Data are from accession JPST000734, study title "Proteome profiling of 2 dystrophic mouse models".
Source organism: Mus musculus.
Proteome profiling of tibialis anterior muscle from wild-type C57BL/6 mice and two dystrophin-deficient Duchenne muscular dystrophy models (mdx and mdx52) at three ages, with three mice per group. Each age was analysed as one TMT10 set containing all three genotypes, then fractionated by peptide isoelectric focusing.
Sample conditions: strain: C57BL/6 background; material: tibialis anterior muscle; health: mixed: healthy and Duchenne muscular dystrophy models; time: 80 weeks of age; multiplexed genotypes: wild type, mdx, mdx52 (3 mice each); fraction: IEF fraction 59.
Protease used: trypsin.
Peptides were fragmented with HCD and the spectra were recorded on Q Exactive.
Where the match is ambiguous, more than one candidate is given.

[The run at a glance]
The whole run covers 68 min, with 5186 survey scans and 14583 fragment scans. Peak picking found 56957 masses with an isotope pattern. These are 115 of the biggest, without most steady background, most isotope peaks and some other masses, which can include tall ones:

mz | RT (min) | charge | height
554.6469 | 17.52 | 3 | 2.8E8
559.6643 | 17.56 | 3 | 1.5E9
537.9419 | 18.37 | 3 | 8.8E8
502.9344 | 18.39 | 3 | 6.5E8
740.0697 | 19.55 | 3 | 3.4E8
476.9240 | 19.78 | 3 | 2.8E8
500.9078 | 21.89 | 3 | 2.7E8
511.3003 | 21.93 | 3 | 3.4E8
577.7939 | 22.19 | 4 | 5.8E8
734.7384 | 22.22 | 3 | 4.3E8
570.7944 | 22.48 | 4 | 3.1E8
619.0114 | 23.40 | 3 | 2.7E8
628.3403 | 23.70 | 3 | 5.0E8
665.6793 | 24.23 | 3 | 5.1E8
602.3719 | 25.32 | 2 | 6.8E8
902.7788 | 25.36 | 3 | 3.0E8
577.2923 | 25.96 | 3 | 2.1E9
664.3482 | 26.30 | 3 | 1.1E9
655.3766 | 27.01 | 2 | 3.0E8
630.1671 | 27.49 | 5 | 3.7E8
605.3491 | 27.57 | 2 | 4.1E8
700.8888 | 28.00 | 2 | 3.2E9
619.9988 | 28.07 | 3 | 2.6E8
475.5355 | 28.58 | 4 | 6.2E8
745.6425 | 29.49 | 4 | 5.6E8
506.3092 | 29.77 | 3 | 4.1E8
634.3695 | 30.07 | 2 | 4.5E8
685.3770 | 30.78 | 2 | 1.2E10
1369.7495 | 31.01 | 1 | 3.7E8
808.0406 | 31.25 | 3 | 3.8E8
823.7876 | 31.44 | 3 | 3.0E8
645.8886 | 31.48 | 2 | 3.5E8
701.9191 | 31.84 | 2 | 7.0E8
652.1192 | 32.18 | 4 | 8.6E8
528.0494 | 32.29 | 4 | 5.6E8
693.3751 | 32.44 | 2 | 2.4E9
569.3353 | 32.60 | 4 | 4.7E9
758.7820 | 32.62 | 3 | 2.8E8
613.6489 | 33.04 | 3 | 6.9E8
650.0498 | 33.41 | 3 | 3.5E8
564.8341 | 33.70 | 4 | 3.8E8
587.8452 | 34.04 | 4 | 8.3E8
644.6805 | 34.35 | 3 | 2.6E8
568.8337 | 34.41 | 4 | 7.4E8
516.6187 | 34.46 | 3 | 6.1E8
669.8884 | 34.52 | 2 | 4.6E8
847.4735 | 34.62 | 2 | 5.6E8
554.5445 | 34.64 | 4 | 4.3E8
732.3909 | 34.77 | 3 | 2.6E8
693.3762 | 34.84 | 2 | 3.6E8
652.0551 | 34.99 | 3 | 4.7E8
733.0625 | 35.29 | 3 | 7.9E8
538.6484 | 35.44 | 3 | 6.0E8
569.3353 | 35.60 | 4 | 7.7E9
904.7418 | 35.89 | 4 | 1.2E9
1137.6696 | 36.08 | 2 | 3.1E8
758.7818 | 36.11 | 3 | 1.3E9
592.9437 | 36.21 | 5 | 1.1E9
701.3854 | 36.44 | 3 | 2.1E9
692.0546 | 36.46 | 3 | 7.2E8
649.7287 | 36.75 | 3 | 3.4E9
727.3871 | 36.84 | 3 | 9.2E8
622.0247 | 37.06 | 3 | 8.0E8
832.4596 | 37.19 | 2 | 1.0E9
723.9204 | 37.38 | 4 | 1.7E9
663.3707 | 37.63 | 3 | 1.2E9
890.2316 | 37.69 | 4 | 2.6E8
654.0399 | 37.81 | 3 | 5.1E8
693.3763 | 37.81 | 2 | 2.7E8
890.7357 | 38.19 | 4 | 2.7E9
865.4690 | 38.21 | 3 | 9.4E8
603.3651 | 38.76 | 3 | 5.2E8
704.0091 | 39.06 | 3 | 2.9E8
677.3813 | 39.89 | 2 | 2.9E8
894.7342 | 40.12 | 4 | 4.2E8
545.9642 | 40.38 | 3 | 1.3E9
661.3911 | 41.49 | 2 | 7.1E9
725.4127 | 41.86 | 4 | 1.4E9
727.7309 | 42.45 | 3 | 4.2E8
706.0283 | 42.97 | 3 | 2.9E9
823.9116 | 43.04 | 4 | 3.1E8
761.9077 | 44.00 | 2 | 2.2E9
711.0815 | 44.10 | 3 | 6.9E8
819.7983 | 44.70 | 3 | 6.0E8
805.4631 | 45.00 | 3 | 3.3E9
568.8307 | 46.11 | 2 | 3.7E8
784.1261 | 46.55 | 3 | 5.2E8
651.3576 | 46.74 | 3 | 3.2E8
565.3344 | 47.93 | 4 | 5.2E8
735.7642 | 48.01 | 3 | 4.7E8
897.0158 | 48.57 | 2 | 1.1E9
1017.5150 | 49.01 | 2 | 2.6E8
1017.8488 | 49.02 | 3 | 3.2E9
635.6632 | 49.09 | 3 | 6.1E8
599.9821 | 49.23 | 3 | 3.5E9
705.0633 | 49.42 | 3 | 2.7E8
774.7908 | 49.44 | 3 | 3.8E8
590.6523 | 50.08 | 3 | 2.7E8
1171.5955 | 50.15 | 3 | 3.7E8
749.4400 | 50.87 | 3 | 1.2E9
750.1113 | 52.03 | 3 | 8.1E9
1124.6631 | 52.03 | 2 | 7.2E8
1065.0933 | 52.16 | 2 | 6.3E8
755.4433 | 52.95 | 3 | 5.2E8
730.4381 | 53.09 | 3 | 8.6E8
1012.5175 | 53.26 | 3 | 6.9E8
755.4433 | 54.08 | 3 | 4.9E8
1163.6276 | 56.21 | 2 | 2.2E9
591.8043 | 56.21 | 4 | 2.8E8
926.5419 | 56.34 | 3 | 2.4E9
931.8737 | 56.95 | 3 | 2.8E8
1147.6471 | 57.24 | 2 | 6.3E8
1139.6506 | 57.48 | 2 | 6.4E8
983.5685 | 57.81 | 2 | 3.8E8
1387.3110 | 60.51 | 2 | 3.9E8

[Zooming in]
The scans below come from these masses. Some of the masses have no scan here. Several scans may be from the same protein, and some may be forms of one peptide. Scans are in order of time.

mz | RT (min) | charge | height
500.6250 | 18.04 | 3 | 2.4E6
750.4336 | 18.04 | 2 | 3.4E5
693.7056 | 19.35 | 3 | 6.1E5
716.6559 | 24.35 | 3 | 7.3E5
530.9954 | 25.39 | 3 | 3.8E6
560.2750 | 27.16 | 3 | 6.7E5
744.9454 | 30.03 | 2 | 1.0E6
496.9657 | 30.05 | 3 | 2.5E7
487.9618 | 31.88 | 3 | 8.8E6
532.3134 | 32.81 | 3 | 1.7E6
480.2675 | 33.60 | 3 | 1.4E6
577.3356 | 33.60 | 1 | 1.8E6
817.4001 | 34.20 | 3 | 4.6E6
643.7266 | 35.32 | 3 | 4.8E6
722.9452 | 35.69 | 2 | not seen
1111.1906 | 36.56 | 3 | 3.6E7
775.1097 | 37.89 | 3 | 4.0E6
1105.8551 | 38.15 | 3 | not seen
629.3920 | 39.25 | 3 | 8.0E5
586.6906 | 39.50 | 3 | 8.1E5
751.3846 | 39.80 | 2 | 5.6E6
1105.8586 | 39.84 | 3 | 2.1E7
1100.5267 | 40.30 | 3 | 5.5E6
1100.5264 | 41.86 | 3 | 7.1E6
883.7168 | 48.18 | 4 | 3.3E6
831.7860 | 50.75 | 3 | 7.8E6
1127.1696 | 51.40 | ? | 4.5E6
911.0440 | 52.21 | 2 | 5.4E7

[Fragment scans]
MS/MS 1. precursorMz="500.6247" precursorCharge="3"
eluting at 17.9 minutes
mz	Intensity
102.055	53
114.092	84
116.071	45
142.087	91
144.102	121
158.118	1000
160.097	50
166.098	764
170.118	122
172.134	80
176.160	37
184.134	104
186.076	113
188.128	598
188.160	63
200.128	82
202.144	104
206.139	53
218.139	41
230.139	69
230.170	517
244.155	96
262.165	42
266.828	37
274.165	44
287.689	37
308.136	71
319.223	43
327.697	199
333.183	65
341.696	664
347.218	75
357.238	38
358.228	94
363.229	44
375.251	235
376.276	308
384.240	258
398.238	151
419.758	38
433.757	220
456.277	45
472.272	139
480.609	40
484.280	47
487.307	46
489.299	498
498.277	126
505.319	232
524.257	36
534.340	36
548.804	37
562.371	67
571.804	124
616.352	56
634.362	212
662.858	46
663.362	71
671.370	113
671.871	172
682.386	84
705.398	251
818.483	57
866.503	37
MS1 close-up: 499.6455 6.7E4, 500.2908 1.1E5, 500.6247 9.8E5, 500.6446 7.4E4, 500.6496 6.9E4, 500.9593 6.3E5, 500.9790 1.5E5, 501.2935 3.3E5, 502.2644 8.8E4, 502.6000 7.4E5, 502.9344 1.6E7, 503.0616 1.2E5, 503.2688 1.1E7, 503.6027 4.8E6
Peak annotations: [(341.696, "b4^2"), (230.170, "tag ion"), (376.276, "y1"), (705.398, "y4"), (505.319, "y2"), (433.757, "b6^2"), (634.362, "y3"), (398.238, "b5^2"), (498.277, "b7^2"), (244.155, "y2-H2O^2"), (682.386, "b4"), (818.483, "y5"), (616.352, "y3-H2O"), (102.055, "imm(E)"), (487.307, "y2-H2O"), (866.503, "b6")]
Likeliest peptide: (+229.16)-IHSDLAEEK(+229.16) (strong)

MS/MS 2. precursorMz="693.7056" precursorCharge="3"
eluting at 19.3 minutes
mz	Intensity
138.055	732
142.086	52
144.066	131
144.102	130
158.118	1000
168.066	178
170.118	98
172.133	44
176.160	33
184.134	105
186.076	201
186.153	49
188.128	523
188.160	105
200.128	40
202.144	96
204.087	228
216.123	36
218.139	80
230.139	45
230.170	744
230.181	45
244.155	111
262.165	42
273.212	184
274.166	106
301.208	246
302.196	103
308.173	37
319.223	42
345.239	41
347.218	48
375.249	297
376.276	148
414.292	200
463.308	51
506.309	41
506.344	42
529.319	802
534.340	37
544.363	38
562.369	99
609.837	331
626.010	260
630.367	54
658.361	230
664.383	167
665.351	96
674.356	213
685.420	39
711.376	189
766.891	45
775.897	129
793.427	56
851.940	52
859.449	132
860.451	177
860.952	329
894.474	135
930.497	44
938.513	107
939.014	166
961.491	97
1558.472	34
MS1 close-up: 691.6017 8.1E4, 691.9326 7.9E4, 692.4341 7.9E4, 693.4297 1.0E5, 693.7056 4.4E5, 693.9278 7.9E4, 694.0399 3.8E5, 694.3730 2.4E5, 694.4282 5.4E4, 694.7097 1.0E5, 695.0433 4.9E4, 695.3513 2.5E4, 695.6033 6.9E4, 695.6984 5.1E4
Peak annotations: [(529.319, "b3"), (230.170, "tag ion"), (138.055, "HexNAc fragment"), (609.837, "y9^2"), (626.010, "Y0^3"), (301.208, "b1"), (658.361, "b4"), (204.087, "HexNAc"), (674.356, "y10^2"), (186.076, "HexNAc-H2O"), (414.292, "b2"), (273.212, "a1"), (168.066, "HexNAc-2H2O"), (664.383, "y4"), (939.014, "Y0^2 isotope"), (376.276, "y1"), (894.474, "y6"), (144.066, "HexNAc fragment"), (938.513, "Y0^2"), (665.351, "y10-H2O^2"), (793.427, "y5"), (630.367, "a4"), (463.308, "y2")]
Likeliest peptide: (+229.16)-ALDEPARTESNSK(+229.16), carrying O-linked sugar of composition HexNAc1 (+203.079 Da) at an undetermined site (strong)

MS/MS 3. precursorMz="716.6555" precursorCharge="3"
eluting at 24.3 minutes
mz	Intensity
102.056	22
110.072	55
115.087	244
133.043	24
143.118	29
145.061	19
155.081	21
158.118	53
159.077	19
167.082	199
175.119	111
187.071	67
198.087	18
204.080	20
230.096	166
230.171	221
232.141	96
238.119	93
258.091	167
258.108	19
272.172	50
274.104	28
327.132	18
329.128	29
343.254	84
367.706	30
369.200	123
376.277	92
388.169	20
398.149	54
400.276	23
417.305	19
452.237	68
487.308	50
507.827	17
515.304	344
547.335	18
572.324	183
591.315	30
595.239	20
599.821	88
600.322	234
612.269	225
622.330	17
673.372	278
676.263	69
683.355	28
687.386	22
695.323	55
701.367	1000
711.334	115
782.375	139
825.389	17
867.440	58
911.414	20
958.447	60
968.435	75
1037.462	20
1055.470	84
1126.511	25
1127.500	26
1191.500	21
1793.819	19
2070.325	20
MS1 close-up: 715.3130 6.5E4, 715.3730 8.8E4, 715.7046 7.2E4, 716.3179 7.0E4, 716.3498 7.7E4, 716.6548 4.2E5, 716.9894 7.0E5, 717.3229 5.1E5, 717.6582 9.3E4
Peak annotations: [(701.367, "b5"), (515.304, "b3"), (673.372, "a5"), (612.269, "y5-CH4SO"), (230.171, "tag ion"), (572.324, "b4"), (782.375, "y7-CH4SO"), (369.200, "y3"), (711.334, "y6-CH4SO"), (175.119, "y1"), (232.141, "y2"), (1055.470, "y10-CH4SO"), (343.254, "b1"), (968.435, "y9-CH4SO"), (676.263, "y5"), (452.237, "y4-CH4SO"), (958.447, "b7"), (695.323, "precursor-CH4SO^3"), (110.072, "imm(H)"), (487.308, "a3"), (329.128, "internal PC(+57.02)A"), (274.104, "internal SGE"), (683.355, "b5-H2O"), (1126.511, "y11-CH4SO"), (133.043, "imm(C(cam))"), (400.276, "b2"), (102.056, "imm(E)"), (911.414, "y8-CH4SO"), (388.169, "y6^2"), (258.108, "internal GEA")]
Likeliest peptide: (+229.16)-LGDGEPC(+57.02)ASGEAVC(+57.02)M(+15.99)HGR (very strong)

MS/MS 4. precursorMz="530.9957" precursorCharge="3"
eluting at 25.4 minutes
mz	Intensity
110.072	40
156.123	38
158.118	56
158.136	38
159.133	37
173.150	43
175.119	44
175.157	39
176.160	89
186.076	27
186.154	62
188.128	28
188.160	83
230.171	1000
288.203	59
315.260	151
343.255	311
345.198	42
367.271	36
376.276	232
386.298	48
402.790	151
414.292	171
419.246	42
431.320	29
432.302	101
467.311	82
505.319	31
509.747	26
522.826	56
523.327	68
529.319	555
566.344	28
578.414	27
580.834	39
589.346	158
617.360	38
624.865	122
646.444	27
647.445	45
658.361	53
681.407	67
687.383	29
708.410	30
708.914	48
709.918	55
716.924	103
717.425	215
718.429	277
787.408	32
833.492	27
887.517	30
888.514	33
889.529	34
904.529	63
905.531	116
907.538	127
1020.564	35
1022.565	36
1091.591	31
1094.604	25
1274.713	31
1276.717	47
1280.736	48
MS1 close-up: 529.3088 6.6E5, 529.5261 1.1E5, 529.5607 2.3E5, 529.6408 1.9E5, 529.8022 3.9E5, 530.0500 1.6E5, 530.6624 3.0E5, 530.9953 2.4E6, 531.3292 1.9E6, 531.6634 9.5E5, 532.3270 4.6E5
Peak annotations: [(230.171, "tag ion"), (529.319, "b3"), (343.255, "b1"), (376.276, "y1"), (414.292, "b2"), (589.346, "y6^2"), (402.790, "y3^2"), (315.260, "a1"), (624.865, "y7^2"), (467.311, "y4^2"), (523.327, "y5-H2O^2 isotope"), (522.826, "y5-H2O^2"), (658.361, "b4"), (386.298, "a2"), (580.834, "y6-NH3^2"), (367.271, "y2^2"), (787.408, "b5")]
Likeliest peptide: (+229.16)-IADEEAK(+229.16)K(+229.16) (very strong)

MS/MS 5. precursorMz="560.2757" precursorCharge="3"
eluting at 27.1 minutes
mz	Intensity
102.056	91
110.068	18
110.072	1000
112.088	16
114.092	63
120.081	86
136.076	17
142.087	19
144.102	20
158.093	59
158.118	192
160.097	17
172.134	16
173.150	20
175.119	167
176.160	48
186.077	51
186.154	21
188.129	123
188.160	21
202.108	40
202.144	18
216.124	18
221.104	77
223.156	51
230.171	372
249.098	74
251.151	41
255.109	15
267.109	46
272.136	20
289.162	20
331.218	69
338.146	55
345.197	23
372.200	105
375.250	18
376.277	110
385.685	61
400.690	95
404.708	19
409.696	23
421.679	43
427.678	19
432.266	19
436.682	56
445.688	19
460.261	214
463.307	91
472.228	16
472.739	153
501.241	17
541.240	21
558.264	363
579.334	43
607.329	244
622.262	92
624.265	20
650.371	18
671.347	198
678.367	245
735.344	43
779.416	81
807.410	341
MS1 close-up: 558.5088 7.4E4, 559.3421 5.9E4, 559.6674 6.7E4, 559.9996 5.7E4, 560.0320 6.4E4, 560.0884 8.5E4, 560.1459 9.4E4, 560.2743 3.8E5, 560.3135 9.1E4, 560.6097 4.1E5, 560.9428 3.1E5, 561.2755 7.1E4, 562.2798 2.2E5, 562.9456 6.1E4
Peak annotations: [(110.072, "imm(H)"), (230.171, "tag ion"), (558.264, "y5-CH4SO"), (807.410, "b5"), (678.367, "b4"), (607.329, "b3"), (460.261, "b2"), (671.347, "y6-CH4SO"), (175.119, "y1"), (472.739, "b6^2"), (372.200, "y3-CH4SO"), (622.262, "y5"), (102.056, "imm(E)"), (120.081, "imm(F)"), (779.416, "a5"), (249.098, "internal EH-H2O"), (331.218, "b1"), (158.093, "y1-NH3"), (338.146, "internal AEH"), (223.156, "internal HL-CO"), (267.109, "internal EH"), (735.344, "y6"), (579.334, "a3"), (251.151, "internal HL"), (272.136, "y2-NH3"), (289.162, "y2"), (432.266, "a2"), (650.371, "a4"), (501.241, "y4-CH4SO"), (112.088, "imm(R-NH3)")]
Likeliest peptide: (+229.16)-TEFAEHLGEM(+15.99)NR (very strong)

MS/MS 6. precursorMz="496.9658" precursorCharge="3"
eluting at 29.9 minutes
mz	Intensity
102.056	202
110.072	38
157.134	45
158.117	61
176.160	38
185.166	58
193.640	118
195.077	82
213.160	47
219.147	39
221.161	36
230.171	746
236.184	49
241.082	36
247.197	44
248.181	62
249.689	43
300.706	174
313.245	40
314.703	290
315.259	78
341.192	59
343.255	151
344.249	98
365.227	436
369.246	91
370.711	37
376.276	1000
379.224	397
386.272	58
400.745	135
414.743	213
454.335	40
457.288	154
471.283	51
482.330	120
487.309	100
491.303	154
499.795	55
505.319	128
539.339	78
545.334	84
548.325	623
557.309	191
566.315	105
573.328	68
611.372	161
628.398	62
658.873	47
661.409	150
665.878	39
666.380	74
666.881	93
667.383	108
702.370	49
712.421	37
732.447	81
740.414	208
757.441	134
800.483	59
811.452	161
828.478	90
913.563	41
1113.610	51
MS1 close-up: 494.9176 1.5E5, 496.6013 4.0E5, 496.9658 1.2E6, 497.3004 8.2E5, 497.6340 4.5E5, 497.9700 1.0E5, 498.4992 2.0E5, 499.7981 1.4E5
Peak annotations: [(376.276, "y1"), (230.171, "tag ion"), (548.325, "y3"), (379.224, "b4^2"), (314.703, "b3^2"), (414.743, "b5^2"), (740.414, "b4-NH3"), (102.056, "imm(E)"), (557.309, "b8^2"), (611.372, "b3-NH3"), (811.452, "b5-NH3"), (491.303, "y2"), (661.409, "y4"), (757.441, "b4"), (482.330, "b2-NH3"), (193.640, "b1^2"), (828.478, "b5"), (732.447, "y5"), (628.398, "b3"), (800.483, "a5"), (386.272, "b1"), (499.795, "b7^2"), (471.283, "b6^2"), (1113.610, "b8"), (370.711, "b4-NH3^2")]
Likeliest peptide: (+229.16)-RIEEALGDK(+229.16) (very strong)

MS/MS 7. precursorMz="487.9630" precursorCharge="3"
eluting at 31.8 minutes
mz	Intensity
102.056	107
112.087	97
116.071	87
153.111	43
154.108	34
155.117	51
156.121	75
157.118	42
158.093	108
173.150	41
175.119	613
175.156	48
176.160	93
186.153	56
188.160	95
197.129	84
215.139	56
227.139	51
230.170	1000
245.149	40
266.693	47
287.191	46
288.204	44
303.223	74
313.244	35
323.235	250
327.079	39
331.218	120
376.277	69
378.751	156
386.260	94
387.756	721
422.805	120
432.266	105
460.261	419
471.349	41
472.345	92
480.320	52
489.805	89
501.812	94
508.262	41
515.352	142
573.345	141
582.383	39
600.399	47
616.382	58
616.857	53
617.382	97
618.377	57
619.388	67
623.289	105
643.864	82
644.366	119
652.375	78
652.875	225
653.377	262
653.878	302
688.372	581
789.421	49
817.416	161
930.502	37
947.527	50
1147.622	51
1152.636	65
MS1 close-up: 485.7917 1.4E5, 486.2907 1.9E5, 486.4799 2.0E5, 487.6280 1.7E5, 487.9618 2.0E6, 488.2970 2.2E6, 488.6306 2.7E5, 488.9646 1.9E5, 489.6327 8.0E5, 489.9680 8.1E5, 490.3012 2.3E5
Peak annotations: [(230.170, "tag ion"), (387.756, "y4^2"), (175.119, "y1"), (688.372, "b4"), (460.261, "b2"), (323.235, "y3^2"), (817.416, "b5"), (378.751, "y4-H2O^2"), (515.352, "y2-NH3"), (573.345, "b3"), (331.218, "b1"), (158.093, "y1-NH3"), (102.056, "imm(E)"), (432.266, "a2"), (112.087, "imm(R-NH3)"), (501.812, "y6^2"), (303.223, "a1"), (789.421, "a5"), (266.693, "y2^2"), (471.349, "internal LK(+229.16)"), (930.502, "b6")]
Likeliest peptide: (+229.16)-TELDELK(+229.16)R (very strong)

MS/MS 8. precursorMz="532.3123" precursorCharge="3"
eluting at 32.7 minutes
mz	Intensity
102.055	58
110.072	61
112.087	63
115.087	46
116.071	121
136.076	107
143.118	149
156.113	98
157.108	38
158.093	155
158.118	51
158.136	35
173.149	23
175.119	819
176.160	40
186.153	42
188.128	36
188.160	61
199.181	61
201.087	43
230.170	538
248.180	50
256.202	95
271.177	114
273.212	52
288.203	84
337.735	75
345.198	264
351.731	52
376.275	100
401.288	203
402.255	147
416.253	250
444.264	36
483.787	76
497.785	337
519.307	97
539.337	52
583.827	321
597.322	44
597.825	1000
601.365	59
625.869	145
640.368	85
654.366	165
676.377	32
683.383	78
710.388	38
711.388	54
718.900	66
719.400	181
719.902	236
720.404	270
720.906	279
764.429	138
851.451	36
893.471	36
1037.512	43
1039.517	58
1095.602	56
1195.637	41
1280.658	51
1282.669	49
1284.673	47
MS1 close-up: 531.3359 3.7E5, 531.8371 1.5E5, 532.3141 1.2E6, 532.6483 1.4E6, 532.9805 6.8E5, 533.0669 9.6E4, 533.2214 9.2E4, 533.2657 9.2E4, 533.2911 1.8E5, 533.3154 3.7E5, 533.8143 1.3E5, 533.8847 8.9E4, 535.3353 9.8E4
Peak annotations: [(597.825, "b6^2"), (175.119, "y1"), (230.170, "tag ion"), (497.785, "b4^2"), (345.198, "b1"), (416.253, "b3^2"), (401.288, "y3"), (654.366, "b7^2"), (158.093, "y1-NH3"), (625.869, "y8^2"), (764.429, "y6"), (271.177, "y2-NH3"), (136.076, "imm(Y)"), (288.203, "y2"), (112.087, "imm(R-NH3)"), (601.365, "y5"), (102.055, "imm(E)"), (351.731, "b2^2"), (201.087, "internal AE"), (157.108, "y1-H2O"), (893.471, "y7")]
Likeliest peptide: (+229.16)-DK(+229.16)EYAEIIR (very strong)

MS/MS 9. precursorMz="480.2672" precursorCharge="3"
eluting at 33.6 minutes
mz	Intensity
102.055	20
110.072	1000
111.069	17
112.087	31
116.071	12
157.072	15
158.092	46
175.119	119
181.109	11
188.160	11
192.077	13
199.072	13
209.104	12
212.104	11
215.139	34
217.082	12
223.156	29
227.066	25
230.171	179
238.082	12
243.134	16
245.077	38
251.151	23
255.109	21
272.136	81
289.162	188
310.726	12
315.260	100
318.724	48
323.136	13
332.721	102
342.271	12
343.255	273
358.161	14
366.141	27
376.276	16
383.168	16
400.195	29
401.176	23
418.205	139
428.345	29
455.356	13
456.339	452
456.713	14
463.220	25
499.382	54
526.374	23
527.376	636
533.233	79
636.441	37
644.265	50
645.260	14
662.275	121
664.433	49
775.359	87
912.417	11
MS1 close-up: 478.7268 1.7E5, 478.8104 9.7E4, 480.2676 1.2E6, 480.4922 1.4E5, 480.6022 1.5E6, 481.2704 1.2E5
Peak annotations: [(110.072, "imm(H)"), (527.376, "b3"), (456.339, "b2"), (343.255, "b1"), (289.162, "y2"), (230.171, "tag ion"), (418.205, "y3"), (662.275, "y5"), (175.119, "y1"), (332.721, "b4^2"), (315.260, "a1"), (775.359, "y6"), (272.136, "y2-NH3"), (533.233, "y4"), (499.382, "a3"), (644.265, "y5-H2O"), (664.433, "b4"), (158.092, "y1-NH3"), (245.077, "internal ED"), (636.441, "a4"), (215.139, "internal LE-CO"), (112.087, "imm(R-NH3)"), (428.345, "a2"), (223.156, "internal HL-CO"), (400.195, "y3-H2O"), (227.066, "internal ED-H2O"), (401.176, "y3-NH3"), (251.151, "internal HL"), (102.055, "imm(E)"), (243.134, "internal LE"), (456.713, "y7^2"), (358.161, "internal LED"), (217.082, "internal ED-CO"), (209.104, "internal AH"), (912.417, "y7"), (181.109, "internal AH-CO")]
Likeliest peptide: (+229.16)-ILAHLEDENR (very strong)

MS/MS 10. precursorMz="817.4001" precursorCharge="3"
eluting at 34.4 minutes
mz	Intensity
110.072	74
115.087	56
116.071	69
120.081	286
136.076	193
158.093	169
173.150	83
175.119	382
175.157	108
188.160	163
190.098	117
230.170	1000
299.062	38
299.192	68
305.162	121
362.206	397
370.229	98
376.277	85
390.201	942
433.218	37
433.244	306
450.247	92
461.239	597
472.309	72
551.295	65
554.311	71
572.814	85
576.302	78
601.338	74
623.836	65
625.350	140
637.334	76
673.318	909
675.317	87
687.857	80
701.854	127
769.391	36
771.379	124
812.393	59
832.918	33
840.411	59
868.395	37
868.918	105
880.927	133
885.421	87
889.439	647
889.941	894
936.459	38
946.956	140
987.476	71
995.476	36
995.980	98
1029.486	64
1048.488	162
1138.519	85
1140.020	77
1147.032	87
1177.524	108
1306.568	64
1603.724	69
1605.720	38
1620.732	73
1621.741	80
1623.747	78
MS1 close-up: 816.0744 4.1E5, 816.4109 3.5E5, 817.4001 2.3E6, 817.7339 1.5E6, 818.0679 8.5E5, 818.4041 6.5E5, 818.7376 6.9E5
Peak annotations: [(230.170, "tag ion"), (390.201, "b1"), (673.318, "b4"), (889.941, "y13^2 isotope"), (889.439, "y13^2"), (461.239, "b2"), (362.206, "a1"), (175.119, "y1"), (433.244, "a2"), (120.081, "imm(F)"), (136.076, "imm(Y)"), (158.093, "y1-NH3"), (1048.488, "y9"), (946.956, "y14^2"), (880.927, "y13-NH3^2"), (701.854, "b8^2"), (771.379, "y7"), (305.162, "y2-NH3"), (1177.524, "y10"), (868.918, "b11^2"), (450.247, "y4"), (885.421, "y8"), (572.814, "b6^2"), (637.334, "b7^2"), (472.309, "internal NK(+229.16)"), (551.295, "y5"), (1306.568, "y11"), (1029.486, "b14^2"), (840.411, "b10^2"), (433.218, "y4-NH3"), (868.395, "y8-NH3"), (995.476, "y15^2")]
Likeliest peptide: (+229.16)-C(+57.02)APN(+0.98)NK(+229.16)EEYNGYTGAFR (very strong)

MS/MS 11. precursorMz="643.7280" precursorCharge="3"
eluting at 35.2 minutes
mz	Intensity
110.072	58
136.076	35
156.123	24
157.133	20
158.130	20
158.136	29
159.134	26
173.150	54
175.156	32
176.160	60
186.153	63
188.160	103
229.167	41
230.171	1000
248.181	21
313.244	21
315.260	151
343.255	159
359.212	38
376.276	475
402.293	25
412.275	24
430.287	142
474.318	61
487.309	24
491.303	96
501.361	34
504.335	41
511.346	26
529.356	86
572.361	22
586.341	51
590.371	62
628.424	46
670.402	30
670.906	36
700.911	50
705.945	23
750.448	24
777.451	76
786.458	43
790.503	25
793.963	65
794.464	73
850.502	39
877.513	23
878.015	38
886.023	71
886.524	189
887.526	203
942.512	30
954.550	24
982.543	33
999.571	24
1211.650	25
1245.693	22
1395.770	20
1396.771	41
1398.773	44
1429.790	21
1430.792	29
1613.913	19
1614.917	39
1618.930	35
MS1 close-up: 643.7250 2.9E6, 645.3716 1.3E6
Peak annotations: [(230.171, "tag ion"), (376.276, "y1"), (343.255, "b1"), (315.260, "a1"), (430.287, "b2"), (491.303, "y2"), (529.356, "b3"), (777.451, "b10^2"), (794.464, "y10^2 isotope"), (793.963, "y10^2"), (590.371, "y3"), (474.318, "y4^2"), (700.911, "y8^2"), (628.424, "b4"), (670.906, "b8^2 isotope"), (501.361, "a3"), (982.543, "b7"), (670.402, "b8^2"), (511.346, "b3-H2O"), (402.293, "a2"), (412.275, "b2-H2O"), (750.448, "y9^2"), (954.550, "a7"), (572.361, "y3-H2O")]
Likeliest peptide: (+229.16)-LSVVD(-18.01)QEK(+229.16)VDK(+229.16) (moderate); alternatively (+229.16)-LSVVDQE(-18.01)K(+229.16)VDK(+229.16) (very weak)
Positional isomers that this scan does not fully resolve.

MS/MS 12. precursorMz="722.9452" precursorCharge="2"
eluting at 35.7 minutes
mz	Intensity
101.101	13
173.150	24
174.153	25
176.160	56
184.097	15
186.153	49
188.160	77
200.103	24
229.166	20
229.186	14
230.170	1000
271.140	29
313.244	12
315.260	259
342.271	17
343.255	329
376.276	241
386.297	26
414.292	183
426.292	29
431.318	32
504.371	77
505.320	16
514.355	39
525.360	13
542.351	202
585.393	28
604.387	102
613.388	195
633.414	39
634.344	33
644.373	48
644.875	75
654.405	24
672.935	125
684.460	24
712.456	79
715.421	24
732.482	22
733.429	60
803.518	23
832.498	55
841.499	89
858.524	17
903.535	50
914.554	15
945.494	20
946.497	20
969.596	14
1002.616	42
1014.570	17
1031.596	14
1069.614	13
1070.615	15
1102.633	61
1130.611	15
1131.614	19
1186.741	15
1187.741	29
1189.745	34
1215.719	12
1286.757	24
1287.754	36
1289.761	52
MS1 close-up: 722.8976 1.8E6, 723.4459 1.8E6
Peak annotations: [(230.170, "tag ion"), (343.255, "b1"), (315.260, "a1"), (376.276, "y1"), (542.351, "b3"), (613.388, "b4"), (414.292, "b2"), (604.387, "y2"), (841.499, "b6"), (712.456, "b5"), (1102.633, "y7"), (733.429, "y3"), (832.498, "y4"), (903.535, "y5"), (514.355, "a3"), (271.140, "internal AQA"), (585.393, "a4"), (386.297, "a2"), (684.460, "a5"), (200.103, "internal AQ"), (715.421, "y3-H2O"), (1014.570, "y6-NH3"), (1070.615, "b7 isotope"), (1031.596, "y6"), (1069.614, "b7")]
Likeliest peptide: (+229.16)-IAQAVEK(+100.02)K(+229.16) (strong)

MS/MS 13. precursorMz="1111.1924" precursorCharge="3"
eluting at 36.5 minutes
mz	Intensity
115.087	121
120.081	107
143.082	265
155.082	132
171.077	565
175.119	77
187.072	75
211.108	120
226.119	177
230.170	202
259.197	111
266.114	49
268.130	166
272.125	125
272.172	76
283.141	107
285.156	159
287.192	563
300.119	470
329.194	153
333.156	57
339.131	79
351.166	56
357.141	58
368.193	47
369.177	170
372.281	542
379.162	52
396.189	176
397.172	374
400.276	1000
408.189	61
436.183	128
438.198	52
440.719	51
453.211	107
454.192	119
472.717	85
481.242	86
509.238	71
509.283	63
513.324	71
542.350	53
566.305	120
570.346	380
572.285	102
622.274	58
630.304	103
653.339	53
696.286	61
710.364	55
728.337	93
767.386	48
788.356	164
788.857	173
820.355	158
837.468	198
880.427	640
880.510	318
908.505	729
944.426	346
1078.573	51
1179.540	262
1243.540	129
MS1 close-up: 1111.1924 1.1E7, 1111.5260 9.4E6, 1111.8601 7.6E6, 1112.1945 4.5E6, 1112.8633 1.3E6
Peak annotations: [(400.276, "b2"), (908.505, "b8"), (880.427, "y10-CH4SO"), (171.077, "internal P(+15.99)G"), (287.192, "b1"), (372.281, "a2"), (300.119, "internal P(+15.99)GE"), (570.346, "b4"), (397.172, "internal PP(+15.99)GE"), (944.426, "y10"), (880.510, "a8"), (143.082, "internal P(+15.99)G-CO"), (1179.540, "y13-CH4SO"), (230.170, "tag ion"), (837.468, "b7"), (226.119, "internal PQ"), (396.189, "internal P(+15.99)GPQ"), (788.857, "y17-CH4SO^2 isotope"), (268.130, "internal P(+15.99)GP"), (788.356, "y17-CH4SO^2"), (820.355, "y17^2"), (329.194, "y3"), (155.082, "internal GP"), (1243.540, "y13"), (211.108, "internal PP(+15.99)"), (566.305, "y6-CH4SO"), (259.197, "a1"), (283.141, "internal GPQ"), (453.211, "internal P(+15.99)GPQG"), (120.081, "imm(F)"), (630.304, "y6"), (472.717, "y10^2"), (175.119, "y1"), (272.172, "y2"), (187.072, "internal GE"), (509.238, "internal P(+15.99)GPP(+15.99)GA"), (513.324, "b3"), (509.283, "y5-CH4SO"), (357.141, "internal GEP(+15.99)G"), (622.274, "y13^2"), (333.156, "internal QGF"), (542.350, "a4"), (653.339, "y7-CH4SO"), (438.198, "internal P(+15.99)GPP(+15.99)G"), (1078.573, "b10"), (440.719, "y10-CH4SO^2"), (767.386, "y9-CH4SO")]
Likeliest peptide: (+229.16)-GLP(+15.99)GPP(+15.99)GAP(+15.99)GPQGFQGPP(+15.99)GEP(+15.99)GEP(+15.99)GGSGPM(+15.99)GPR (very weak)

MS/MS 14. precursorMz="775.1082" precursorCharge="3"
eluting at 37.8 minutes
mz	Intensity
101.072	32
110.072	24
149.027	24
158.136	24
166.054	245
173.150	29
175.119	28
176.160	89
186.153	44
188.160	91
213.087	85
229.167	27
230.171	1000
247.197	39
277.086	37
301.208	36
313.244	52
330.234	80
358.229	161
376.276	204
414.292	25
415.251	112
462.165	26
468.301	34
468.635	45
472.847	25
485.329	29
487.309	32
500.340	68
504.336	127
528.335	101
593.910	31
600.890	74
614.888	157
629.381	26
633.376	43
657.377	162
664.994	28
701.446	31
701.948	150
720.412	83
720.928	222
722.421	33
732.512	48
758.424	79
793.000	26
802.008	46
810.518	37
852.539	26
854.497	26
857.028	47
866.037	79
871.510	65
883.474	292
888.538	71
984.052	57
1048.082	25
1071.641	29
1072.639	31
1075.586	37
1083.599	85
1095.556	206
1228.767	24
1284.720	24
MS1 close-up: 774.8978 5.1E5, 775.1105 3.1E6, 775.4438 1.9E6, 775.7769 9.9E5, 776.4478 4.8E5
Peak annotations: [(230.171, "tag ion"), (883.474, "y5"), (720.928, "b9^2"), (1095.556, "y7"), (376.276, "y1"), (657.377, "b4"), (358.229, "b1"), (614.888, "b7^2"), (504.336, "y2"), (415.251, "b2"), (528.335, "b3"), (213.087, "internal PD"), (720.412, "y4"), (330.234, "a1"), (758.424, "b5"), (500.340, "a3"), (871.510, "b6"), (633.376, "y3"), (101.072, "imm(Q)"), (487.309, "y2-NH3"), (701.446, "internal ETLK(+229.16)"), (629.381, "a4"), (1228.767, "b7")]
Likeliest peptide: (+229.16)-QGLETLK(+229.16)PDYSEQK(+229.16) (very strong)

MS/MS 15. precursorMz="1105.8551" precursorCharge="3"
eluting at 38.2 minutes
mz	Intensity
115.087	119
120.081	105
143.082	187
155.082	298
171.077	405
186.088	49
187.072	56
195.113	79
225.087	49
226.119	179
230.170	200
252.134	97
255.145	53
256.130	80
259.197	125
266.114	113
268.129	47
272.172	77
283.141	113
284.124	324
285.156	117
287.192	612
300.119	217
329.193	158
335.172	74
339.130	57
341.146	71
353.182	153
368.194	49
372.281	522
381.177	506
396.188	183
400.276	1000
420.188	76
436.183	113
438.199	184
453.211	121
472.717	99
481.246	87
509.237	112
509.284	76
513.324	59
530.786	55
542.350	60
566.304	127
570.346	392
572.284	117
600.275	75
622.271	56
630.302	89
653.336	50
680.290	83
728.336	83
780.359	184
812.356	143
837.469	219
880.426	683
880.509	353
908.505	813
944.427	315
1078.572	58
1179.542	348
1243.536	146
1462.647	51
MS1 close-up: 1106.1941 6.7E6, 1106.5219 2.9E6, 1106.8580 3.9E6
Peak annotations: [(400.276, "b2"), (908.505, "b8"), (880.426, "y10-CH4SO"), (287.192, "b1"), (372.281, "a2"), (381.177, "internal P(+15.99)GPP(+15.99)"), (171.077, "internal P(+15.99)G"), (570.346, "b4"), (880.509, "a8"), (1179.542, "y13-CH4SO"), (284.124, "internal PGE"), (944.427, "y10"), (155.082, "internal GP"), (837.469, "b7"), (300.119, "internal GEP(+15.99)"), (230.170, "tag ion"), (143.082, "internal P(+15.99)G-CO"), (780.359, "y17-CH4SO^2"), (438.199, "internal P(+15.99)GPP(+15.99)G"), (396.188, "internal P(+15.99)GPQ"), (226.119, "internal PQ"), (329.193, "y3"), (1243.536, "y13"), (812.356, "y17^2"), (566.304, "y6-CH4SO"), (259.197, "a1"), (453.211, "internal P(+15.99)GPQG"), (283.141, "internal GPQ"), (266.114, "internal PGE-H2O"), (509.237, "internal P(+15.99)GPP(+15.99)GA"), (120.081, "imm(F)"), (472.717, "y10^2"), (252.134, "internal GPP"), (630.302, "y6"), (195.113, "internal PP"), (272.172, "y2"), (509.284, "y5-CH4SO"), (600.275, "internal P(+15.99)GPQGF"), (542.350, "a4"), (513.324, "b3"), (1078.572, "b10"), (187.072, "internal GE"), (622.271, "y13^2"), (255.145, "y2-NH3"), (1462.647, "y16-CH4SO"), (653.336, "y7-CH4SO"), (186.088, "internal QG"), (268.129, "internal P(+15.99)GP")]
Likeliest peptide: (+229.16)-GLP(+15.99)GPP(+15.99)GAP(+15.99)GPQGFQGPPGEP(+15.99)GEP(+15.99)GGSGPM(+15.99)GPR (very weak); alternatively (+229.16)-GLP(+15.99)GPP(+15.99)GAP(+15.99)GPQGFQGPPGEP(+15.99)GEP(+15.99)GGSGP(+15.99)MGPR (very weak)
Positional isomers that this scan does not fully resolve.

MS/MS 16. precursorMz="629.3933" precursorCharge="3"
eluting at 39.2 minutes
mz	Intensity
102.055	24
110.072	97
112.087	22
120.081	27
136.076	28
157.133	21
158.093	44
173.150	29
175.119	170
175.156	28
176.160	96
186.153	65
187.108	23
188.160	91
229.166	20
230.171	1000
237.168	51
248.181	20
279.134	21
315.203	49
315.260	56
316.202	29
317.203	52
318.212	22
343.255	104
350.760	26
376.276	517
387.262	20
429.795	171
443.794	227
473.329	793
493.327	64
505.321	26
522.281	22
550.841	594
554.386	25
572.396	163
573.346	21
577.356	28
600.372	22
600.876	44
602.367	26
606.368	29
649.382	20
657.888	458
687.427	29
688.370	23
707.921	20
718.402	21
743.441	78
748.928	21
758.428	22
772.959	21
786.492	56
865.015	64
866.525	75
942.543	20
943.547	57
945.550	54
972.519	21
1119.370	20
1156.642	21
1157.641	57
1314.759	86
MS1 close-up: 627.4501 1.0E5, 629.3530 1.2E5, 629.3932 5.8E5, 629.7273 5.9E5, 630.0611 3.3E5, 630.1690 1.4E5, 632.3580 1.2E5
Peak annotations: [(230.171, "tag ion"), (473.329, "y2"), (550.841, "b6^2"), (376.276, "y1"), (657.888, "b8^2"), (443.794, "b4^2"), (572.396, "y3"), (343.255, "b1"), (1314.759, "b8"), (493.327, "b5^2"), (315.260, "a1"), (786.492, "y5"), (237.168, "y2^2"), (687.427, "y4"), (350.760, "b2^2"), (554.386, "y3-H2O"), (102.055, "imm(E)"), (600.372, "b7^2")]
Likeliest peptide: (+229.16)-IK(+229.16)GEVDVDVPK(+229.16) (very strong)

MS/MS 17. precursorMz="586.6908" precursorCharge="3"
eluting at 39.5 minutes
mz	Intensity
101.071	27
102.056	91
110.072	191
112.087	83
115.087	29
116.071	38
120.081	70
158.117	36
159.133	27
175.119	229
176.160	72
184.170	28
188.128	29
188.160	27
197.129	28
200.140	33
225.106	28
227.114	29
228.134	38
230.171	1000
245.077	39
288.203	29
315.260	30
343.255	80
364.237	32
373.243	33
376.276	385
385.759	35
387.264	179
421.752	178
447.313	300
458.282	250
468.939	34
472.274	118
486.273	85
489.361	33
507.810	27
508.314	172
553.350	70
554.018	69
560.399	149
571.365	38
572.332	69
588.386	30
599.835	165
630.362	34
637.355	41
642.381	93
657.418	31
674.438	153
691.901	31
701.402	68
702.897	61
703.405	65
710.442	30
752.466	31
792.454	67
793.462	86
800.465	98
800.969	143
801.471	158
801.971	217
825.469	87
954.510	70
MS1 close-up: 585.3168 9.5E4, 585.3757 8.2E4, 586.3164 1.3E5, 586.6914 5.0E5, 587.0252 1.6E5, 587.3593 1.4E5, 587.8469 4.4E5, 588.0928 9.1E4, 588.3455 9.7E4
Peak annotations: [(230.171, "tag ion"), (376.276, "y1"), (447.313, "y2"), (458.282, "b1"), (421.752, "b4^2"), (599.835, "b7^2"), (674.438, "y4"), (560.399, "y3"), (642.381, "y9-NH3^2"), (102.056, "imm(E)"), (825.469, "b4-NH3"), (486.273, "b5^2"), (112.087, "imm(R-NH3)"), (954.510, "b5-NH3"), (553.350, "b2-H2O"), (571.365, "b2"), (364.237, "b3^2"), (657.418, "y4-NH3"), (691.901, "b9^2"), (710.442, "b3-NH3")]
Likeliest peptide: (+229.16)-K(+100.02)LRDEINLAK(+229.16) (strong)

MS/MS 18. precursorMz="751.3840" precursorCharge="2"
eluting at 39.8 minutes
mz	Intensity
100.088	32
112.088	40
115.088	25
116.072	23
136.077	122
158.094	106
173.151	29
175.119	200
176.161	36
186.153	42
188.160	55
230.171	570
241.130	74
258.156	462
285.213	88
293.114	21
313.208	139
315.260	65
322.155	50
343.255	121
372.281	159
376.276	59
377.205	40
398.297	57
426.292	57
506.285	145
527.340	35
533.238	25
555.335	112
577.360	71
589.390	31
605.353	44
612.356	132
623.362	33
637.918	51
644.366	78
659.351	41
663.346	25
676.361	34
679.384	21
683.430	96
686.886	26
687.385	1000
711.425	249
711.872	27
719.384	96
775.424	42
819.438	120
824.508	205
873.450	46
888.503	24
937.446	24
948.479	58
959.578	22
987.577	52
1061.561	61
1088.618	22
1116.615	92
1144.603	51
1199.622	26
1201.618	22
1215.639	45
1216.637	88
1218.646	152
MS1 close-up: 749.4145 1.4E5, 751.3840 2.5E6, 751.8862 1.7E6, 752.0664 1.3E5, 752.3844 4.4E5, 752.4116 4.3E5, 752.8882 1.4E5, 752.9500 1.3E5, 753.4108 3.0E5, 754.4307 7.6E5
Peak annotations: [(230.171, "tag ion"), (258.156, "y2-CH4SO"), (711.425, "b5-CH4SO"), (824.508, "b6-CH4SO"), (175.119, "y1"), (612.356, "b4-CH4SO"), (136.077, "imm(Y)"), (819.438, "y7-CH4SO"), (555.335, "b3-CH4SO"), (158.094, "y1-NH3"), (719.384, "precursor-CH4SO^2"), (1116.615, "b8-CH4SO"), (1061.561, "y9-CH4SO"), (948.479, "y8-CH4SO"), (426.292, "b2-CH4SO"), (987.577, "b7-CH4SO"), (322.155, "y2"), (775.424, "b5"), (377.205, "b1"), (112.088, "imm(R-NH3)"), (676.361, "b4"), (663.346, "y5-CH4SO"), (888.503, "b6")]
Likeliest peptide: (+229.16)-M(+15.99)IEGVLYEM(+15.99)R (strong)

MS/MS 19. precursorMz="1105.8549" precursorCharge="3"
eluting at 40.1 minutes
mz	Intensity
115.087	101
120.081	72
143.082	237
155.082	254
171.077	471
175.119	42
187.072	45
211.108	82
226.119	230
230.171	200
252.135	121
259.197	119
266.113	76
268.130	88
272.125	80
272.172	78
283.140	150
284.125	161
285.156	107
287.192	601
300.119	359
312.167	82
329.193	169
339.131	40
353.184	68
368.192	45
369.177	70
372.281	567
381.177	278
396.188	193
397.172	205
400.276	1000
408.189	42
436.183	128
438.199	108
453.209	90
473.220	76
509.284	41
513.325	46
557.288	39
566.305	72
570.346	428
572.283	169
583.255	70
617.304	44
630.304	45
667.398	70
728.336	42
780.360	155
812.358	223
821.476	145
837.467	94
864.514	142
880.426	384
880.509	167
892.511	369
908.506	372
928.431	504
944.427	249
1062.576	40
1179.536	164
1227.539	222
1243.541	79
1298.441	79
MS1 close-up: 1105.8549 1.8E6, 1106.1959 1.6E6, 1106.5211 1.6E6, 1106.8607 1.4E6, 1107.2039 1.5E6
Peak annotations: [(400.276, "b2"), (287.192, "b1"), (372.281, "a2"), (928.431, "y10"), (171.077, "internal P(+15.99)G"), (570.346, "b4"), (892.511, "b8"), (300.119, "internal P(+15.99)GE"), (155.082, "internal GP"), (143.082, "internal P(+15.99)G-CO"), (226.119, "internal PGA"), (812.358, "y17^2"), (1227.539, "y13"), (397.172, "internal PP(+15.99)GE"), (230.171, "tag ion"), (396.188, "internal QGPP(+15.99)"), (329.193, "y3"), (284.125, "internal P(+15.99)GP(+15.99)"), (780.360, "y17-CH4SO^2"), (283.140, "internal QGP"), (821.476, "b7"), (864.514, "a8"), (252.135, "internal GPP"), (259.197, "a1"), (453.209, "internal PGGSGP"), (268.130, "internal P(+15.99)GP"), (312.167, "y3-NH3"), (211.108, "internal PP(+15.99)"), (272.172, "y2"), (120.081, "imm(F)"), (566.305, "y6-CH4SO"), (667.398, "b5"), (513.325, "b3"), (630.304, "y6"), (187.072, "internal GE"), (175.119, "y1"), (509.284, "y5-CH4SO"), (1062.576, "b10")]
Likeliest peptide: (+229.16)-GLP(+15.99)GPPGAP(+15.99)GP(+15.99)QGFQGPP(+15.99)GEP(+15.99)GEPGGSGPM(+15.99)GPR (very weak); alternatively (+229.16)-GLP(+15.99)GPPGAP(+15.99)GP(+15.99)QGFQGPP(+15.99)GEP(+15.99)GEP(+15.99)GGSGPMGPR (very weak); alternatively (+229.16)-GLP(+15.99)GPP(+15.99)GAPGP(+15.99)QGFQGPP(+15.99)GEP(+15.99)GEP(+15.99)GGSGPMGPR (very weak); alternatively (+229.16)-GLP(+15.99)GPP(+15.99)GAP(+15.99)GPQGFQGPP(+15.99)GEP(+15.99)GEP(+15.99)GGSGPMGPR (very weak)
Positional isomers that this scan does not fully resolve.

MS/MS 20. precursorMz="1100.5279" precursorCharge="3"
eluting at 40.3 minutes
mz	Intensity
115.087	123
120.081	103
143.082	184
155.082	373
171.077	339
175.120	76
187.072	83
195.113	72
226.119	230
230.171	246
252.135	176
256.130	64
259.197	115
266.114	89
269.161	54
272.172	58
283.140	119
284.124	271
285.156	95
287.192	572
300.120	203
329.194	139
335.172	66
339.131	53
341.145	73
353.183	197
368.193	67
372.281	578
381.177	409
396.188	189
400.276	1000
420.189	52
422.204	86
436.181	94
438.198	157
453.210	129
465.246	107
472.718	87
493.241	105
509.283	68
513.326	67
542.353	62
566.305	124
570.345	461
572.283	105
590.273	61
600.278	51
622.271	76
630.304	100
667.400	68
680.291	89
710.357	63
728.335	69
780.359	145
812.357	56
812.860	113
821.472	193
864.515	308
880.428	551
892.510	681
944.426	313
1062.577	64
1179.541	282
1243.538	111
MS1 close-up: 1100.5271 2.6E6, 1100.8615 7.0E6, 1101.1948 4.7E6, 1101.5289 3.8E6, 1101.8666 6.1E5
Peak annotations: [(400.276, "b2"), (892.510, "b8"), (372.281, "a2"), (287.192, "b1"), (880.428, "y10-CH4SO"), (570.345, "b4"), (381.177, "internal PPGE"), (155.082, "internal GP"), (171.077, "internal P(+15.99)G"), (944.426, "y10"), (864.515, "a8"), (1179.541, "y13-CH4SO"), (284.124, "internal PGE"), (230.171, "tag ion"), (226.119, "internal PQ"), (300.120, "internal GEP(+15.99)"), (821.472, "b7"), (396.188, "internal P(+15.99)GPQ"), (143.082, "internal P(+15.99)G-CO"), (252.135, "internal GPP"), (780.359, "y17-CH4SO^2"), (329.194, "y3"), (453.210, "internal P(+15.99)GPQG"), (566.305, "y6-CH4SO"), (283.140, "internal GPQ"), (259.197, "a1"), (1243.538, "y13"), (493.241, "internal P(+15.99)GPPGA"), (120.081, "imm(F)"), (630.304, "y6"), (266.114, "internal PGE-H2O"), (472.718, "y10^2"), (422.204, "internal P(+15.99)GPPG"), (187.072, "internal GE"), (175.120, "y1"), (622.271, "y13^2"), (195.113, "internal PP"), (667.400, "b5"), (509.283, "y5-CH4SO"), (513.326, "b3"), (1062.577, "b10"), (710.357, "y8-CH4SO"), (542.353, "a4"), (590.273, "y13-CH4SO^2"), (272.172, "y2"), (812.357, "y17^2"), (600.278, "internal P(+15.99)GPQGF")]
Likeliest peptide: (+229.16)-GLP(+15.99)GPPGAP(+15.99)GPQGFQGPPGEP(+15.99)GEP(+15.99)GGSGPM(+15.99)GPR (very weak)

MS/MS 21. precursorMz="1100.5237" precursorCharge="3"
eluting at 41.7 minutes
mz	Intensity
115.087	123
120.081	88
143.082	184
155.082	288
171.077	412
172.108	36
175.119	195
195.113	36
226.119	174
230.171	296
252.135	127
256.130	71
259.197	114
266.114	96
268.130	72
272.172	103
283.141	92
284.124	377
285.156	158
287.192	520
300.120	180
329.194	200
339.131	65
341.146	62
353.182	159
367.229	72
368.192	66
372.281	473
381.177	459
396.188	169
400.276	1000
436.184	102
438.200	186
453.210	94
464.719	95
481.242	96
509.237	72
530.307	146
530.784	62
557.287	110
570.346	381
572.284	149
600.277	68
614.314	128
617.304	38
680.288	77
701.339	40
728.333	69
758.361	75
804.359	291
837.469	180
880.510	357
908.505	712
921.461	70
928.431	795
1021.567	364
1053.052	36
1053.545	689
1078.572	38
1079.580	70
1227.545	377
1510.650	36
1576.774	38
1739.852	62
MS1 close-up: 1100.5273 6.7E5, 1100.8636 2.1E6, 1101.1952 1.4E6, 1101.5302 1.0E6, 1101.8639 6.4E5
Peak annotations: [(400.276, "b2"), (928.431, "y10"), (908.505, "b8"), (287.192, "b1"), (372.281, "a2"), (381.177, "internal P(+15.99)GPP(+15.99)"), (171.077, "internal P(+15.99)G"), (570.346, "b4"), (1227.545, "y13"), (284.124, "internal PGE"), (880.510, "a8"), (230.171, "tag ion"), (804.359, "y17^2"), (155.082, "internal GP"), (329.194, "y3"), (175.119, "y1"), (438.200, "internal P(+15.99)GPP(+15.99)G"), (143.082, "internal P(+15.99)G-CO"), (300.120, "internal GEP(+15.99)"), (837.469, "b7"), (226.119, "internal PQ"), (396.188, "internal P(+15.99)GPQ"), (614.314, "y6"), (252.135, "internal GPP"), (259.197, "a1"), (557.287, "y5"), (272.172, "y2"), (266.114, "internal PGE-H2O"), (464.719, "y10^2"), (453.210, "internal P(+15.99)GPQG"), (283.141, "internal GPQ"), (120.081, "imm(F)"), (758.361, "y8"), (268.130, "internal P(+15.99)GP"), (509.237, "internal P(+15.99)GPP(+15.99)GA"), (600.277, "internal P(+15.99)GPQGF"), (701.339, "y7"), (1078.572, "b10"), (1510.650, "y16"), (195.113, "internal PP")]
Likeliest peptide: (+229.16)-GLP(+15.99)GPP(+15.99)GAP(+15.99)GPQGFQGPPGEP(+15.99)GEP(+15.99)GGSGPMGPR (moderate)

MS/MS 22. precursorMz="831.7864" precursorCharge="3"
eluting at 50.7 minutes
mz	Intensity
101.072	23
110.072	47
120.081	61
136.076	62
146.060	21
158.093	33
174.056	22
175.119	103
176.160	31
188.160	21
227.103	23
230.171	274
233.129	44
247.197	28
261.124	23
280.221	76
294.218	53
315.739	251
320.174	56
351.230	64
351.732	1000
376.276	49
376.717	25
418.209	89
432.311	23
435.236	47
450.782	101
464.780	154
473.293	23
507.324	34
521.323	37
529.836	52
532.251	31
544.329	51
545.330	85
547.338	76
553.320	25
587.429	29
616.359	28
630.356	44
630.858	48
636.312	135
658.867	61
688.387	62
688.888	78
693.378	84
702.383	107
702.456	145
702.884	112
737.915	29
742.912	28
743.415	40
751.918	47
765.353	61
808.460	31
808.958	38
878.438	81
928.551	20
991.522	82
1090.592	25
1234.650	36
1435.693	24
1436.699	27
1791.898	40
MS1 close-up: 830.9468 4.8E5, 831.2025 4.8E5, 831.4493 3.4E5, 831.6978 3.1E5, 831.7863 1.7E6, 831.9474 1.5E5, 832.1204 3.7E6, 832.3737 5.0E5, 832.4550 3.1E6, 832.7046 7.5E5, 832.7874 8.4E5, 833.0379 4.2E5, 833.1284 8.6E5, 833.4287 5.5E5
Peak annotations: [(351.732, "b2^2"), (230.171, "tag ion"), (464.780, "b4^2"), (702.456, "b2"), (636.312, "y5"), (702.884, "b8^2 isotope"), (702.383, "b8^2"), (175.119, "y1"), (418.209, "y3-NH3"), (693.378, "b8-H2O^2"), (991.522, "y8"), (878.438, "y7"), (136.076, "imm(Y)"), (765.353, "y6"), (658.867, "b7^2"), (320.174, "y2-H2O"), (294.218, "b1^2"), (630.858, "b6^2 isotope"), (751.918, "b9^2"), (435.236, "y3"), (630.356, "b6^2"), (233.129, "internal PY-CO"), (743.415, "b9-H2O^2 isotope"), (1791.898, "y15"), (808.958, "b10^2 isotope"), (521.323, "b5^2"), (1234.650, "y11"), (158.093, "y1-NH3"), (808.460, "b10^2"), (532.251, "y4-NH3"), (587.429, "b1"), (742.912, "b9-H2O^2"), (1436.699, "y12-NH3 isotope"), (1090.592, "y9"), (1435.693, "y12-NH3"), (227.103, "internal PE"), (261.124, "internal PY"), (928.551, "b4")]
Likeliest peptide: (+229.16)-K(+229.16)DPELW(+31.99)GSVLLESNPYR (strong)

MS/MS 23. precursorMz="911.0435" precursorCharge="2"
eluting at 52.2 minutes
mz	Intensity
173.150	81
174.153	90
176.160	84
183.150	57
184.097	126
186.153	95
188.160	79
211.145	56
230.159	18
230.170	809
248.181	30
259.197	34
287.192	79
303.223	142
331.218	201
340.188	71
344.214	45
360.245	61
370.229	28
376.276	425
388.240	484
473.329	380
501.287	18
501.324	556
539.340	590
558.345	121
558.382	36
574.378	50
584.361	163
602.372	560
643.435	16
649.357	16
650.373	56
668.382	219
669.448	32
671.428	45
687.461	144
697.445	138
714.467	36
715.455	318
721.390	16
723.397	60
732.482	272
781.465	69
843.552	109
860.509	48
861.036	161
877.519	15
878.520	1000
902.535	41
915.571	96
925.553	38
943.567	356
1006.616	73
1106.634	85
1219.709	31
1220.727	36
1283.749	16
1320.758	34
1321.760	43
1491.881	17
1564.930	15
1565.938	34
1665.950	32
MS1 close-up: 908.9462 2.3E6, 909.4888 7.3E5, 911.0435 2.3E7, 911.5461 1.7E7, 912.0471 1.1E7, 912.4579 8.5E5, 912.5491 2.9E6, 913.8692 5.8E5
Peak annotations: [(878.520, "y5"), (230.170, "tag ion"), (539.340, "y2"), (602.372, "b4"), (501.324, "b3"), (388.240, "b2"), (376.276, "y1"), (473.329, "a3"), (943.567, "b6"), (715.455, "b5"), (668.382, "y3"), (331.218, "b1"), (584.361, "b4-H2O"), (687.461, "a5"), (303.223, "a1"), (697.445, "b5-H2O"), (915.571, "a6"), (1106.634, "y6"), (340.188, "internal PLE"), (781.465, "y4"), (360.245, "a2"), (183.150, "internal PL-CO"), (650.373, "y3-H2O"), (211.145, "internal PL"), (574.378, "a4"), (860.509, "y5-H2O"), (1321.760, "y8 isotope"), (902.535, "precursor-NH3^2"), (925.553, "b6-H2O"), (1320.758, "y8"), (1219.709, "y7"), (370.229, "b2-H2O")]
Likeliest peptide: (+229.16)-TGITLK(+100.02)PLEYK(+229.16) (strong)

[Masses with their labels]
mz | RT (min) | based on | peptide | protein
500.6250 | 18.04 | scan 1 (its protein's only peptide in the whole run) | (+229.16)-IHSDLAEEK(+229.16) | Dsg2 (rests on one peptide)
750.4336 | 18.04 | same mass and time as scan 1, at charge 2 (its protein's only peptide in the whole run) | (+229.16)-IHSDLAEEK(+229.16) | Dsg2 (rests on one peptide)
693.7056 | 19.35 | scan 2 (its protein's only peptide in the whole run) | (+229.16)-ALDEPARTESNSK(+229.16) with O-linked sugar of composition HexNAc1 (+203.079 Da) (unlocalised) | Mlip (rests on one peptide)
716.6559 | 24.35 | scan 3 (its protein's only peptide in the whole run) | (+229.16)-LGDGEPC(+57.02)ASGEAVC(+57.02)M(+15.99)HGR | Adam15 (rests on one peptide)
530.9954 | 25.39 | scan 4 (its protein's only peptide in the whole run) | (+229.16)-IADEEAK(+229.16)K(+229.16) | Wdr35 (rests on one peptide)
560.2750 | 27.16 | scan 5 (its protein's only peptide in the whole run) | (+229.16)-TEFAEHLGEM(+15.99)NR | Syne2 (rests on one peptide)
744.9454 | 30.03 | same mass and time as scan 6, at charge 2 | (+229.16)-RIEEALGDK(+229.16) | Eno3
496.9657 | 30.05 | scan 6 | (+229.16)-RIEEALGDK(+229.16) | Eno3
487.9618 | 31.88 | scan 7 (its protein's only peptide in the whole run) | (+229.16)-TELDELK(+229.16)R | Hip1 (rests on one peptide)
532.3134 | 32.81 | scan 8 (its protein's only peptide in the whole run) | (+229.16)-DK(+229.16)EYAEIIR | Ube2r2 (rests on one peptide)
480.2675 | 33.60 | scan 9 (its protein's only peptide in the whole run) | (+229.16)-ILAHLEDENR | Drp2 (rests on one peptide)
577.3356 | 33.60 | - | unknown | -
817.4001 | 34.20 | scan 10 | (+229.16)-C(+57.02)APN(+0.98)NK(+229.16)EEYNGYTGAFR | Tf
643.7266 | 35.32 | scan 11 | (+229.16)-LSVVD(-18.01)QEK(+229.16)VDK(+229.16) (site uncertain) | Eno3
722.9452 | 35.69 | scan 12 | (+229.16)-IAQAVEK(+100.02)K(+229.16) | Eno3
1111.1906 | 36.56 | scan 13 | (+229.16)-GLP(+15.99)GPP(+15.99)GAP(+15.99)GPQGFQGPP(+15.99)GEP(+15.99)GEP(+15.99)GGSGPM(+15.99)GPR (only a guess) | Col1a1, if the peptide is right
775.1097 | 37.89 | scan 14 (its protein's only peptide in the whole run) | (+229.16)-QGLETLK(+229.16)PDYSEQK(+229.16) | Nufip2 (rests on one peptide)
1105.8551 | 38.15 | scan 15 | (+229.16)-GLP(+15.99)GPP(+15.99)GAP(+15.99)GPQGFQGPPGEP(+15.99)GEP(+15.99)GGSGPM(+15.99)GPR (only a guess) | Col1a1, if the peptide is right
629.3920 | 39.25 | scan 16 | (+229.16)-IK(+229.16)GEVDVDVPK(+229.16) | Ahnak
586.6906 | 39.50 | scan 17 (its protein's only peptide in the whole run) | (+229.16)-K(+100.02)LRDEINLAK(+229.16) | Stim1 (rests on one peptide)
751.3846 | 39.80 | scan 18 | (+229.16)-M(+15.99)IEGVLYEM(+15.99)R | Mybpc2
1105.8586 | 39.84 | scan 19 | (+229.16)-GLP(+15.99)GPPGAP(+15.99)GP(+15.99)QGFQGPP(+15.99)GEP(+15.99)GEPGGSGPM(+15.99)GPR (only a guess) | Col1a1, if the peptide is right
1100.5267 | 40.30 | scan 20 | (+229.16)-GLP(+15.99)GPPGAP(+15.99)GPQGFQGPPGEP(+15.99)GEP(+15.99)GGSGPM(+15.99)GPR (only a guess) | Col1a1, if the peptide is right
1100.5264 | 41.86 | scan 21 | (+229.16)-GLP(+15.99)GPP(+15.99)GAP(+15.99)GPQGFQGPPGEP(+15.99)GEP(+15.99)GGSGPMGPR (uncertain) | Col1a1, if the peptide is right
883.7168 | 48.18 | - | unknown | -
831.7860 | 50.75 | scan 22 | (+229.16)-K(+229.16)DPELW(+31.99)GSVLLESNPYR | Cltc
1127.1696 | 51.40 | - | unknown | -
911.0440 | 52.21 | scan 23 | (+229.16)-TGITLK(+100.02)PLEYK(+229.16) | Mybpc2

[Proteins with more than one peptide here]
- Scans 6, 11 and 12: 3 peptides of Beta-enolase (Eno3, P21550). These scans cover residues 82-92, 328-335 and 412-420 of its 434 residues.
- Scans 18 and 23: 2 peptides of Myosin-binding protein C, fast-type (Mybpc2, Q5XKE0). These scans cover residues 698-707 and 1025-1035 of its 1136 residues.